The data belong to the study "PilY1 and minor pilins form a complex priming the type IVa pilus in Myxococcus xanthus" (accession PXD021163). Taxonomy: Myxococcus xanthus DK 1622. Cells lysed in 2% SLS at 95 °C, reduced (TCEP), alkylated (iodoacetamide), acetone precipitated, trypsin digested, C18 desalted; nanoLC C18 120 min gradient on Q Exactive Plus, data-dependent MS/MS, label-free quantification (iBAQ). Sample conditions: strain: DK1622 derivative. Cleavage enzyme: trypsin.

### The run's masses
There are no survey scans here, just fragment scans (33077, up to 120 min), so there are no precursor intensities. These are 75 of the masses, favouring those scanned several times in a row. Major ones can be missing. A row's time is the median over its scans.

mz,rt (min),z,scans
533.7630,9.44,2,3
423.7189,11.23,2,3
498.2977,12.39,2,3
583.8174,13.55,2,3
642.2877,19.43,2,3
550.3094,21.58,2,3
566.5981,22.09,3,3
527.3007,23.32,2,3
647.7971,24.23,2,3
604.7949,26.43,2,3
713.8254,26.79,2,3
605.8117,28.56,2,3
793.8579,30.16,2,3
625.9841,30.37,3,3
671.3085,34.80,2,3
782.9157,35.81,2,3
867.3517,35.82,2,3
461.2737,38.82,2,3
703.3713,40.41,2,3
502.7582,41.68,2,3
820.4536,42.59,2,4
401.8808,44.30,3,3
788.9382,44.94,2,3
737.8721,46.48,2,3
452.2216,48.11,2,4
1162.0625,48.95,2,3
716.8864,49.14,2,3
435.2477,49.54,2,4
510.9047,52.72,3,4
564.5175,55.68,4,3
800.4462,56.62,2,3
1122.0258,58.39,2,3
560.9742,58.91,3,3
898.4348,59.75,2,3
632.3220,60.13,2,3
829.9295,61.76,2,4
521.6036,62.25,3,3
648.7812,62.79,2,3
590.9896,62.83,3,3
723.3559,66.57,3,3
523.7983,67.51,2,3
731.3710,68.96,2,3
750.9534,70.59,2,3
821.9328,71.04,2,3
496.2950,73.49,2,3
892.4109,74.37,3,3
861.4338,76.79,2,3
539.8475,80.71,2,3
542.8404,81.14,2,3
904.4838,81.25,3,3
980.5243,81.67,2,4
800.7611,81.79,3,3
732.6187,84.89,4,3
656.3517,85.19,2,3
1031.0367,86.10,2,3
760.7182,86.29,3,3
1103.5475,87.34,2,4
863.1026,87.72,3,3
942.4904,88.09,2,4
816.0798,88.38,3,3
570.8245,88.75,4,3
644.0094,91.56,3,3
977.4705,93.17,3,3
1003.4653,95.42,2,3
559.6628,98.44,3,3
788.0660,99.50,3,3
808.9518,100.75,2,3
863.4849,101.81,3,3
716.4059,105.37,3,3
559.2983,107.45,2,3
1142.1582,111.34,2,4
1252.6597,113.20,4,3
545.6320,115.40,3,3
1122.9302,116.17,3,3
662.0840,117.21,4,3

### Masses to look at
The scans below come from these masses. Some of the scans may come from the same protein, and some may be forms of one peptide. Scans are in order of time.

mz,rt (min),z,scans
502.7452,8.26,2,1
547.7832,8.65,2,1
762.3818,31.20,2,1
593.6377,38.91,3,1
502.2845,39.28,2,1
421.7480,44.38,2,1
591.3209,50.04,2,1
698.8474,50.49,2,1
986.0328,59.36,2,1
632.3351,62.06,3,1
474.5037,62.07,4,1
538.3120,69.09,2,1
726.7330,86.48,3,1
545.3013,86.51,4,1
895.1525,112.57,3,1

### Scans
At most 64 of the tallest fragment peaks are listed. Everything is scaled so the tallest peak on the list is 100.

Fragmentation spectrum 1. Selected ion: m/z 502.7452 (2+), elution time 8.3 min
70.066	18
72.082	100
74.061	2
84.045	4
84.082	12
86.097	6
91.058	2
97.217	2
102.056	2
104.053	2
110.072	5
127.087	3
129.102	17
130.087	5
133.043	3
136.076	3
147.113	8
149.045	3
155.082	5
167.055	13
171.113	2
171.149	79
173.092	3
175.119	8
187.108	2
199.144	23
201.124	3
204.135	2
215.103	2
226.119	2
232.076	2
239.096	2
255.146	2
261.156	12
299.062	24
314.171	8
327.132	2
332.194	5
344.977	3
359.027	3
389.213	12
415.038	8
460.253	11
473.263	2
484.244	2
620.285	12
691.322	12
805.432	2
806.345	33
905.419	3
Rank 1: VVDAC[+57.0215]AGAGGK
Probability correct: 0.99
Peak assignments: imm V at 72.08, imm K-NH3 at 84.08, y1-H2O+ at 129.10, y1-NH3+ at 130.09, imm C(cam) at 133.04, y1+ at 147.11, a2+ at 171.15, y2-NH3+ at 187.11, b2+ at 199.14, y2+ at 204.14, VD internal at 215.10, AC[+57.0215] internal at 232.08, y3+ at 261.16, b3+ at 314.17, y4+ at 332.19, y5+ at 389.21, y6+ at 460.25, y7+ at 620.29, y8+ at 691.32, y9+ at 806.35, y10+ at 905.42

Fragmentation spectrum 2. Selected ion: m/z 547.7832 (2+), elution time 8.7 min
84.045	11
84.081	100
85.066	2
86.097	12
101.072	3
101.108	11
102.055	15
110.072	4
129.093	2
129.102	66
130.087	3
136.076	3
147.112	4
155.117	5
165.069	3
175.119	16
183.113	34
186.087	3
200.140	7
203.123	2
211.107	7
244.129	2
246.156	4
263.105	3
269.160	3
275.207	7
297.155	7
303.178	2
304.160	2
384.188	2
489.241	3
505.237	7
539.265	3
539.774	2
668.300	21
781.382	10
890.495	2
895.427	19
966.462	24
Rank 1: KANLYSNER
Probability correct: 0.99
Peak assignments: imm E-H2O at 84.05, imm K-NH3 at 84.08, imm L/I at 86.10, a1+ at 101.11, imm E at 102.06, imm Y at 136.08, y1+ at 175.12, b2-NH3+ at 183.11, AN internal at 186.09, b2+ at 200.14, b3-NH3+ at 297.16, y2+ at 304.16, y4+ at 505.24, precursor-NH3++ at 539.27, y5+ at 668.30, y6+ at 781.38, y7+ at 895.43, y8+ at 966.46

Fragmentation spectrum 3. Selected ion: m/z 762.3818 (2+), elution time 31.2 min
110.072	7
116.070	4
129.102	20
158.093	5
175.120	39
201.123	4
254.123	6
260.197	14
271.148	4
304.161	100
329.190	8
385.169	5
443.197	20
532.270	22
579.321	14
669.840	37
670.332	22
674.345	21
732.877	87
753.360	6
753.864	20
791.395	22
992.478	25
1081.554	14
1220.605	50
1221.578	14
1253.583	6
Rank 1: NRGDLHALDIDER
Probability correct: 0.90
Peak assignments: imm H at 110.07, y1-NH3+ at 158.09, y1+ at 175.12, b2-NH3+ at 254.12, b2+ at 271.15, y2+ at 304.16, b4+ at 443.20, y4+ at 532.27, precursor-H2O++ at 753.36, precursor-NH3++ at 753.86, b9+ at 992.48, y9+ at 1081.55, b11+ at 1220.61, y11+ at 1253.58

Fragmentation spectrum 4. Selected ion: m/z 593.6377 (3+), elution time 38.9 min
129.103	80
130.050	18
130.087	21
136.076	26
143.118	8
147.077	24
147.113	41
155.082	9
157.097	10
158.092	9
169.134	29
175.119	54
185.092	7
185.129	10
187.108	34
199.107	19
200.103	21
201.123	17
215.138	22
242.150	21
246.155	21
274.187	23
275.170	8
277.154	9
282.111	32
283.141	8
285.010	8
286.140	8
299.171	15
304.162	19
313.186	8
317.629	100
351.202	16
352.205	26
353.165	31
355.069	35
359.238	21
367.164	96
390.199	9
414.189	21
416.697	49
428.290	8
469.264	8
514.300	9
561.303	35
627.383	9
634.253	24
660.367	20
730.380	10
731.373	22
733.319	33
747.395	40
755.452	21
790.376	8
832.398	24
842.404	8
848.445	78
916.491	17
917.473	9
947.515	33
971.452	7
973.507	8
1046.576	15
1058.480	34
Rank 1: HC[+57.0215]HQAVVVTSVSDLAR
Probability correct: 0.99
Peak assignments: y1-NH3+ at 158.09, y1+ at 175.12, LA internal at 185.13, SV internal at 187.11, QA internal at 200.10, VT internal at 201.12, y2+ at 246.16, b4++ at 282.11, QAV internal at 299.17, b5++ at 317.63, y3+ at 359.24, b6++ at 367.16, b7++ at 416.70, y5+ at 561.30, b5+ at 634.25, y6+ at 660.37, y7-NH3+ at 730.38, b6+ at 733.32, y7+ at 747.40, y8+ at 848.45, y9+ at 947.52, y10+ at 1046.58
Likely co-fragmented peptide: DVAM[+15.9949]QIAAAGPK/2 at m/z 594.31, with y1+ at 147.11, b3+ at 286.14, y6+ at 514.30, y7+ at 627.38, y10+ at 973.51

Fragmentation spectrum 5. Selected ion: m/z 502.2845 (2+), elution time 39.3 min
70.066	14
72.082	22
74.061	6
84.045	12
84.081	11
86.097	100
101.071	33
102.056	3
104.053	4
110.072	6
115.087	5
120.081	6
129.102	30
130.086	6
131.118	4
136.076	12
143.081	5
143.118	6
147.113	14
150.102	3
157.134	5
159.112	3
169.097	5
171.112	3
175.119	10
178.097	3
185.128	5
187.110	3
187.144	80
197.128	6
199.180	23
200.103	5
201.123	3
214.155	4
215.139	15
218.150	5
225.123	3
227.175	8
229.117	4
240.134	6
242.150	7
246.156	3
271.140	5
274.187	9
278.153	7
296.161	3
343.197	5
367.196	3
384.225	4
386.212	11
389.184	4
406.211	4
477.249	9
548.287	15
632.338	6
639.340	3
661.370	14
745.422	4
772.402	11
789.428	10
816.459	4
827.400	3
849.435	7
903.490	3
Rank 1: TLQLAAQMK
Probability correct: 0.99
Peak assignments: a1+ at 74.06, imm Q-NH3 at 84.05, imm K-NH3 at 84.08, imm L/I at 86.10, imm Q at 101.07, imm M at 104.05, AA-CO internal at 115.09, y1-H2O+ at 129.10, y1-NH3+ at 130.09, AA internal at 143.08, y1+ at 147.11, LA-CO internal at 157.13, LA internal at 185.13, a2+ at 187.14, b2-H2O+ at 197.13, AQ internal at 200.10, LQ-CO internal at 214.16, b2+ at 215.14, LQ internal at 242.15, AAQ internal at 271.14, y2+ at 278.15, b3+ at 343.20, QLAA internal at 384.23, y3-NH3+ at 389.18, y3+ at 406.21, y4+ at 477.25, y5+ at 548.29, y6+ at 661.37, y7-NH3+ at 772.40, y7+ at 789.43

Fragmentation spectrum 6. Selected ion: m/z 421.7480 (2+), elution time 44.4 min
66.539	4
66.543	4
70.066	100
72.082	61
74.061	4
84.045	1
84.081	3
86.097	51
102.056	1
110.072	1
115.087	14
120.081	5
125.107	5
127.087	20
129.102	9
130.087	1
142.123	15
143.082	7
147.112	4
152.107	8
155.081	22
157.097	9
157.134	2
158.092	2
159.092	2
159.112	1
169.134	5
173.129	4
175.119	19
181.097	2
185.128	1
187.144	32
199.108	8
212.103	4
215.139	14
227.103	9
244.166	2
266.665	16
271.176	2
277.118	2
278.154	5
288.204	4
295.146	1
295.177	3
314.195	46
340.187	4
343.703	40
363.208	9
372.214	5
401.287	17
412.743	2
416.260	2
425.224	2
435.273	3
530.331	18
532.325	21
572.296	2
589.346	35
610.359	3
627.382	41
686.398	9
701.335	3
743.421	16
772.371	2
Rank 1: VGPGPFLR
Probability correct: 0.99
Peak assignments: imm P at 70.07, imm V at 72.08, imm L/I at 86.10, imm F at 120.08, GP-CO internal at 127.09, a2+ at 129.10, GP internal at 155.08, b2+ at 157.10, y1-NH3+ at 158.09, y1+ at 175.12, GPG internal at 212.10, y4++ at 266.67, y2-NH3+ at 271.18, y2+ at 288.20, y5++ at 295.18, y6++ at 343.70, y7++ at 372.21, precursor-H2O++ at 412.74, y3+ at 435.27, y4+ at 532.33, y5+ at 589.35, y6+ at 686.40, y7+ at 743.42

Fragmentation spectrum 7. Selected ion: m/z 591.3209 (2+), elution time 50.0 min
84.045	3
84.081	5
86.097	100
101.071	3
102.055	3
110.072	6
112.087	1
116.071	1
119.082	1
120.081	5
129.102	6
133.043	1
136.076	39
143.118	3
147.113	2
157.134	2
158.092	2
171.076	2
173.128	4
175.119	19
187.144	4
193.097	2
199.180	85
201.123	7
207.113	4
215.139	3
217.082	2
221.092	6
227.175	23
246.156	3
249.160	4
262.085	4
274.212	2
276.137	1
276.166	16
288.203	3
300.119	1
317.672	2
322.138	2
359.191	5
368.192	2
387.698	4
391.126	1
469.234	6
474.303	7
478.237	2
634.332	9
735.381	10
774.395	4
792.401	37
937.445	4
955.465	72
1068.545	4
Rank 1: LIYGTC[+57.0215]SVLR
Probability correct: 0.99
Peak assignments: imm L/I at 86.10, imm R-NH3 at 112.09, imm C(cam) at 133.04, imm Y at 136.08, y1-NH3+ at 158.09, y1+ at 175.12, YG-CO internal at 193.10, a2+ at 199.18, YG internal at 221.09, b2+ at 227.18, TC[+57.0215] internal at 262.09, y2+ at 288.20, y5++ at 317.67, YGT internal at 322.14, y6-H2O++ at 359.19, y6++ at 368.19, y7-H2O++ at 387.70, y8-H2O++ at 469.23, y4+ at 474.30, y8++ at 478.24, y5+ at 634.33, y6+ at 735.38, y7-H2O+ at 774.40, y7+ at 792.40, y8+ at 955.47, y9+ at 1068.55

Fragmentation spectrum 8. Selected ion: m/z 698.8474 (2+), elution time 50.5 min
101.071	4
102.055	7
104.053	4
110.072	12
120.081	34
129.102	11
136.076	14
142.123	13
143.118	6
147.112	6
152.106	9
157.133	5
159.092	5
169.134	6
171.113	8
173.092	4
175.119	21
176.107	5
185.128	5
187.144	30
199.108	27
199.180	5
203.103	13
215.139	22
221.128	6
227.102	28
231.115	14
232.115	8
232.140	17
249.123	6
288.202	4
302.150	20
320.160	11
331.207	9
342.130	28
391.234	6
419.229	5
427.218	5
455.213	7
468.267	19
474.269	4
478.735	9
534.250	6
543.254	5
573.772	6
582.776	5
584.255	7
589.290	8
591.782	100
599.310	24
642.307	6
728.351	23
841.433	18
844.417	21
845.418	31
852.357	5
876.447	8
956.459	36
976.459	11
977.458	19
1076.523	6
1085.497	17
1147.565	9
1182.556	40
Rank 1: LTPEDLEMHVGR
Probability correct: 0.99
Peak assignments: imm E at 102.06, imm M at 104.05, imm H at 110.07, TP-CO internal at 171.11, y1+ at 175.12, a2+ at 187.14, TP internal at 199.11, b2+ at 215.14, PE internal at 227.10, y2+ at 232.14, y3+ at 331.21, PED internal at 342.13, PEDL internal at 455.21, y4+ at 468.27, y8++ at 478.74, y9-H2O++ at 534.25, y9++ at 543.25, y10-H2O++ at 582.78, PEDLE internal at 584.26, y10++ at 591.78, y5+ at 599.31, y11++ at 642.31, y6+ at 728.35, y7+ at 841.43, y8+ at 956.46, y9+ at 1085.50, y10+ at 1182.56

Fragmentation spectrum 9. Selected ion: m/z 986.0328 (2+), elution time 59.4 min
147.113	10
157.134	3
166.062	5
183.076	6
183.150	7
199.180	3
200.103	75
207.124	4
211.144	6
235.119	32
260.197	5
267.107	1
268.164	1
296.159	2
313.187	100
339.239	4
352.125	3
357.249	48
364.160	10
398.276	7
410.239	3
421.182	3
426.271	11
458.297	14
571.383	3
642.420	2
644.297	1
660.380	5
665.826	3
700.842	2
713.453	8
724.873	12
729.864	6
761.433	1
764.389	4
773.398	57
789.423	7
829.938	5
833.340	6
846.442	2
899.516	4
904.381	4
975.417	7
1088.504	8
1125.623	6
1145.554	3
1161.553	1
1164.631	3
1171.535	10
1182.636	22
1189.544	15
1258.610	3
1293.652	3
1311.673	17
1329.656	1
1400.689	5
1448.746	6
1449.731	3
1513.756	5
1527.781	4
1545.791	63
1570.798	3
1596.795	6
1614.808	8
Rank 1: AQLIPHEGPEADAALTPLK
Probability correct: 0.99
Peak assignments: y1+ at 147.11, b2-NH3+ at 183.08, IP-CO internal at 183.15, b2+ at 200.10, PH-CO internal at 207.12, IP internal at 211.14, PH internal at 235.12, y2+ at 260.20, HE internal at 267.11, b3-NH3+ at 296.16, b3+ at 313.19, y3-H2O+ at 339.24, y3+ at 357.25, PHE internal at 364.16, a4+ at 398.28, PHEG internal at 421.18, b4+ at 426.27, y4+ at 458.30, y5+ at 571.38, y6+ at 642.42, b6+ at 660.38, b14++ at 700.84, y7+ at 713.45, y14++ at 724.87, a7+ at 761.43, y15-H2O++ at 764.39, y15++ at 773.40, b7+ at 789.42, y16++ at 829.94, b8+ at 846.44, y9+ at 899.52, y11+ at 1125.62, y12-H2O+ at 1164.63, y12+ at 1182.64, b12+ at 1258.61, y13-H2O+ at 1293.65, y13+ at 1311.67, b13+ at 1329.66, b14+ at 1400.69, y14+ at 1448.75, b15+ at 1513.76, y15-H2O+ at 1527.78, y15+ at 1545.79, b16-H2O+ at 1596.80, b16+ at 1614.81

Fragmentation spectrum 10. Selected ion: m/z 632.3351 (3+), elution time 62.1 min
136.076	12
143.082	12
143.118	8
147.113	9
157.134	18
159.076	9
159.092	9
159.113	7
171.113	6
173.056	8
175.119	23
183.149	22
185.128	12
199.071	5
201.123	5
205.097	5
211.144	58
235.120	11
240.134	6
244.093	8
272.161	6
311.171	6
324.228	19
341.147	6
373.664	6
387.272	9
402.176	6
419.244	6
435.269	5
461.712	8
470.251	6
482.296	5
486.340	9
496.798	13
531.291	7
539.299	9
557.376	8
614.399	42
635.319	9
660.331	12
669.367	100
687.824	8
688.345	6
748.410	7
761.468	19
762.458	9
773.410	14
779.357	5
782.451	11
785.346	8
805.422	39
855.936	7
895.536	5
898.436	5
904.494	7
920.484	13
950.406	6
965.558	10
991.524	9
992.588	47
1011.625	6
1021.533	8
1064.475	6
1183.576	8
Rank 1: LAPHTHGTDGFFGAVLVR
Probability correct: 0.99
Peak assignments: a2+ at 157.13, y1+ at 175.12, b2+ at 185.13, y3+ at 387.27, b4+ at 419.24, y4+ at 486.34, y5+ at 557.38, y6+ at 614.40, y7+ at 761.47, y16++ at 855.94, y9+ at 965.56
Likely co-fragmented peptide: DGATFLELEGGR/2 at m/z 632.81, with b2+ at 173.06, b3+ at 244.09, y5+ at 531.29, y6+ at 660.33, y8+ at 920.48, y9+ at 1021.53

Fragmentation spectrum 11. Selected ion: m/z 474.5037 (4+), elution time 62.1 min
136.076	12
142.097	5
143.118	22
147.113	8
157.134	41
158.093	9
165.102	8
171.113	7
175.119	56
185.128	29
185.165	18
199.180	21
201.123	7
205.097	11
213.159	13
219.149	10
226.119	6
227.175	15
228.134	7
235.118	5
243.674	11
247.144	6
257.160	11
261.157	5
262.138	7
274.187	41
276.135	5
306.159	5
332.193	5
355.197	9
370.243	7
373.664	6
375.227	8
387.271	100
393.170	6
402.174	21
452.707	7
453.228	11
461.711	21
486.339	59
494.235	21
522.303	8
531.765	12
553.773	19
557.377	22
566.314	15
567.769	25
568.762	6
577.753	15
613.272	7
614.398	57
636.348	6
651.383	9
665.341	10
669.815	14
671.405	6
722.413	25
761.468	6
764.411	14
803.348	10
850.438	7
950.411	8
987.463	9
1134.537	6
Same neutral mass as scan 10, at another charge and at about the same time. Recurring here: that scan's b2+, y1+, y3+, y4+, y5+, y6+ and y7+.
Rank 1: LAPHTHGTDGFFGAVLVR
Probability correct: 0.99
Peak assignments: AV-CO internal at 143.12, a2+ at 157.13, y1-NH3+ at 158.09, AV internal at 171.11, y1+ at 175.12, b2+ at 185.13, VL-CO internal at 185.17, GF internal at 205.10, VL internal at 213.16, GAV internal at 228.13, PH internal at 235.12, y4++ at 243.67, y2-NH3+ at 257.16, y2+ at 274.19, FGA internal at 276.14, y3-NH3+ at 370.24, y3+ at 387.27, y4+ at 486.34, b10++ at 494.24, y5+ at 557.38, b11++ at 567.77, y6+ at 614.40, b13++ at 669.82, y7+ at 761.47, b10+ at 987.46, b11+ at 1134.54

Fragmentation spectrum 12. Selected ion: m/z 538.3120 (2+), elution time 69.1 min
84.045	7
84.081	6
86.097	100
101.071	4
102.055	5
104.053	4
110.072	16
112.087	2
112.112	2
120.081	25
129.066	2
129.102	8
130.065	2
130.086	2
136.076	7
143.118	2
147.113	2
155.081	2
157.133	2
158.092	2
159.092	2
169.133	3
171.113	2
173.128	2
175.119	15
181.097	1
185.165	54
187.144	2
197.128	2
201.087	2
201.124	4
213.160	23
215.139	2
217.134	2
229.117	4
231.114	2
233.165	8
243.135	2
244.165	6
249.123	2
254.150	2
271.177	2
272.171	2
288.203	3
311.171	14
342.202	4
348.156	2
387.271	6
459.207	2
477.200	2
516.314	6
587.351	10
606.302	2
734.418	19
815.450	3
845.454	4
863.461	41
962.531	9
Rank 1: IVEFAEVLR
Probability correct: 0.99
Peak assignments: imm E-H2O at 84.05, imm L/I at 86.10, imm E at 102.06, imm R-NH3 at 112.09, imm F at 120.08, y1-NH3+ at 158.09, y1+ at 175.12, a2+ at 185.17, AE internal at 201.09, VE-CO internal at 201.12, b2+ at 213.16, VE internal at 229.12, y2-NH3+ at 271.18, y2+ at 288.20, b3+ at 342.20, EFA internal at 348.16, y3+ at 387.27, EFAE internal at 477.20, y4+ at 516.31, y5+ at 587.35, y6+ at 734.42, y7-H2O+ at 845.45, y7+ at 863.46, y8+ at 962.53

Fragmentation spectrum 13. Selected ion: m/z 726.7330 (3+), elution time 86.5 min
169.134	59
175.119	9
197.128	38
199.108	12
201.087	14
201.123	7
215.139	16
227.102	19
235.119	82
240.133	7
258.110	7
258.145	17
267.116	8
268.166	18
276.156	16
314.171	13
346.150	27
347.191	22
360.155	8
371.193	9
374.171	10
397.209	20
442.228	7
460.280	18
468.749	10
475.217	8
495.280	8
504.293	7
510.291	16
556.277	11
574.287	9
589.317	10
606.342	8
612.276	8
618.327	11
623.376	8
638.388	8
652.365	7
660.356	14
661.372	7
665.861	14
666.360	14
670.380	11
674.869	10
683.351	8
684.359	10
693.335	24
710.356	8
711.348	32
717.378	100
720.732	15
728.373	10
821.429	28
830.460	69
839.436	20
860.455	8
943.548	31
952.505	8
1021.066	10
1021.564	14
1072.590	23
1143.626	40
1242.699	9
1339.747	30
Rank 1: HPEFTVKPVAELLGAELAEK
Probability correct: 0.99
Peak assignments: PV-CO internal at 169.13, PV internal at 197.13, PE-CO internal at 199.11, AE internal at 201.09, TV internal at 201.12, PE internal at 227.10, b2+ at 235.12, GAE internal at 258.11, y2-H2O+ at 258.15, PVA internal at 268.17, y2+ at 276.16, AEL internal at 314.17, b3-H2O+ at 346.15, y3+ at 347.19, LGAE internal at 371.19, PEF internal at 374.17, PVAE internal at 397.21, y4+ at 460.28, b8++ at 468.75, PEFT internal at 475.22, PVAEL internal at 510.29, PEFTV internal at 574.29, y5+ at 589.32, b5+ at 612.28, b11++ at 618.33, PVAELL internal at 623.38, y6+ at 660.36, y13-H2O++ at 661.37, b12-H2O++ at 665.86, b12-NH3++ at 666.36, y13++ at 670.38, b12++ at 674.87, a6+ at 683.35, b6-H2O+ at 693.34, b6+ at 711.35, y7+ at 717.38, precursor-H2O+++ at 720.73, b7-H2O+ at 821.43, y8+ at 830.46, b7+ at 839.44, y9+ at 943.55, y19++ at 1021.07, y19++ isotope at 1021.56, y10+ at 1072.59, y11+ at 1143.63, y12+ at 1242.70, y13+ at 1339.75

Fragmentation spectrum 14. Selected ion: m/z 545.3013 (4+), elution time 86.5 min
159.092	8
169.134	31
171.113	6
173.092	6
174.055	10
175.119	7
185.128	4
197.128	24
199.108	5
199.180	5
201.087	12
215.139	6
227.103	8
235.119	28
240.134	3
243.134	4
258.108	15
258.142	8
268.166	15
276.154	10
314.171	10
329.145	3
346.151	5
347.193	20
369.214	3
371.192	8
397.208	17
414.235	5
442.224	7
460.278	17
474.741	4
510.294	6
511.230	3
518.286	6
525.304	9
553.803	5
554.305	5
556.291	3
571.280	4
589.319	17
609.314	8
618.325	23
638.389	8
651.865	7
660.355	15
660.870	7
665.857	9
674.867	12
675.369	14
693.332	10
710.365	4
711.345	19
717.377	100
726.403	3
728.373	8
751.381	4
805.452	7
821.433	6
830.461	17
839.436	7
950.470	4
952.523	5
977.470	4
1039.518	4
The same neutral mass as scan 13, in a different charge state and at about the same time. The peaks in common include that scan's b12++, y2+, y3+, y4+, y5+, y6+, y7+ and y8+.
Rank 1: HPEFTVKPVAELLGAELAEK
Probability correct: 0.99
Peak assignments: PV-CO internal at 169.13, VA internal at 171.11, AE-CO internal at 173.09, LA internal at 185.13, PV internal at 197.13, PE-CO internal at 199.11, AE internal at 201.09, EL-CO internal at 215.14, PE internal at 227.10, b2+ at 235.12, EL internal at 243.13, GAE internal at 258.11, y2-H2O+ at 258.14, PVA internal at 268.17, y2+ at 276.15, AEL internal at 314.17, b3-H2O+ at 346.15, y3+ at 347.19, LGAE internal at 371.19, PVAE internal at 397.21, y4+ at 460.28, PVAEL internal at 510.29, b4+ at 511.23, b9++ at 518.29, b10++ at 553.80, b10++ isotope at 554.31, y5+ at 589.32, b11-H2O++ at 609.31, b11++ at 618.33, y6+ at 660.36, b12-H2O++ at 665.86, b12++ at 674.87, b12++ isotope at 675.37, b6-H2O+ at 693.33, b6+ at 711.35, y7+ at 717.38, b7-H2O+ at 821.43, y8+ at 830.46, b7+ at 839.44

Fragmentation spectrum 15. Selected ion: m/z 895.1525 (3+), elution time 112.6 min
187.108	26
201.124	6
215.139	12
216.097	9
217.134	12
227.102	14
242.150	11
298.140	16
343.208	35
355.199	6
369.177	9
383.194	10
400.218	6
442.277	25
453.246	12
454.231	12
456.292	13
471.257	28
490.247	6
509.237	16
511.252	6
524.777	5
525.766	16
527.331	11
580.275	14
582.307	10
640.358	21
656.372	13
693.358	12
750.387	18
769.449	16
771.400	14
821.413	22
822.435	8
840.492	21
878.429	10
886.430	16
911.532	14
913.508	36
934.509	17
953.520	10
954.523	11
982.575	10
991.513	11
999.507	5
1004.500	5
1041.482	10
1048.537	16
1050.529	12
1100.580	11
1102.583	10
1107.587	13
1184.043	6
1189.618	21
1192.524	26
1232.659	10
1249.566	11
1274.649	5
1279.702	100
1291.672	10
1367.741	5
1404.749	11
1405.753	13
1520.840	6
Rank 1: QSALAPPDAQALGALPEAAAALEALPAR
Probability correct: 0.99
Peak assignments: b2+ at 216.10, PE internal at 227.10, ALG internal at 242.15, PEA internal at 298.14, y3+ at 343.21, PEAA internal at 369.18, b4-NH3+ at 383.19, b4+ at 400.22, b5-H2O+ at 453.25, b5-NH3+ at 454.23, y4+ at 456.29, b5+ at 471.26, PPDAQ internal at 509.24, PEAAAA internal at 511.25, y5+ at 527.33, PPDAQA internal at 580.28, y13++ at 640.36, y6+ at 656.37, y7+ at 769.45, y8+ at 840.49, y9+ at 911.53, y10+ at 982.58, b11+ at 1050.53, b14-NH3+ at 1274.65, y13+ at 1279.70, b14+ at 1291.67, b15+ at 1404.75, b15+ isotope at 1405.75, y16+ at 1520.84

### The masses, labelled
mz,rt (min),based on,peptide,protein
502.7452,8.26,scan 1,VVDAC[+57.0215]AGAGGK,"Methyltransferase, RsmB/NOP family (Q1D976)"
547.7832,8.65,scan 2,KANLYSNER,"Methyltransferase, RsmB/NOP family (Q1D976)"
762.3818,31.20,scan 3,NRGDLHALDIDER,"Methyltransferase, RsmB/NOP family (Q1D976)"
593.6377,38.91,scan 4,HC[+57.0215]HQAVVVTSVSDLAR,VWA domain-containing protein (Q1D5V5)
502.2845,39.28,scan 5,TLQLAAQMK,"Methyltransferase, RsmB/NOP family (Q1D976)"
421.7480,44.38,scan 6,VGPGPFLR,"Methyltransferase, RsmB/NOP family (Q1D976)"
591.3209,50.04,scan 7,LIYGTC[+57.0215]SVLR,"Methyltransferase, RsmB/NOP family (Q1D976)"
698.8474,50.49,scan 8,LTPEDLEMHVGR,"Methyltransferase, RsmB/NOP family (Q1D976)"
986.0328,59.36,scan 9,AQLIPHEGPEADAALTPLK,"Methyltransferase, RsmB/NOP family (Q1D976)"
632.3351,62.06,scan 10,LAPHTHGTDGFFGAVLVR,"Methyltransferase, RsmB/NOP family (Q1D976)"
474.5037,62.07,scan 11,LAPHTHGTDGFFGAVLVR,"Methyltransferase, RsmB/NOP family (Q1D976)"
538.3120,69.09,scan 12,IVEFAEVLR,VWA domain-containing protein (Q1D5V5)
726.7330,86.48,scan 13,HPEFTVKPVAELLGAELAEK,"Methyltransferase, RsmB/NOP family (Q1D976)"
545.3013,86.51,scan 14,HPEFTVKPVAELLGAELAEK,"Methyltransferase, RsmB/NOP family (Q1D976)"
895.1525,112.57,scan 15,QSALAPPDAQALGALPEAAAALEALPAR,"Methyltransferase, RsmB/NOP family (Q1D976)"

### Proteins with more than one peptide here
- Scans 1, 2, 3, 5, 6, 7, 8, 9, 10, 11, 13, 14 and 15: 11 peptides of Methyltransferase, RsmB/NOP family (MXAN_2578, Q1D976). These scans cover residues 70-78, 136-163, 276-308, 327-345, 373-384, 402-411 and 425-470 of its 472 residues.
- Scans 4 and 12: 2 peptides of VWA domain-containing protein (MXAN_3786, Q1D5V5). These scans cover residues 33-41 and 470-485 of its 493 residues.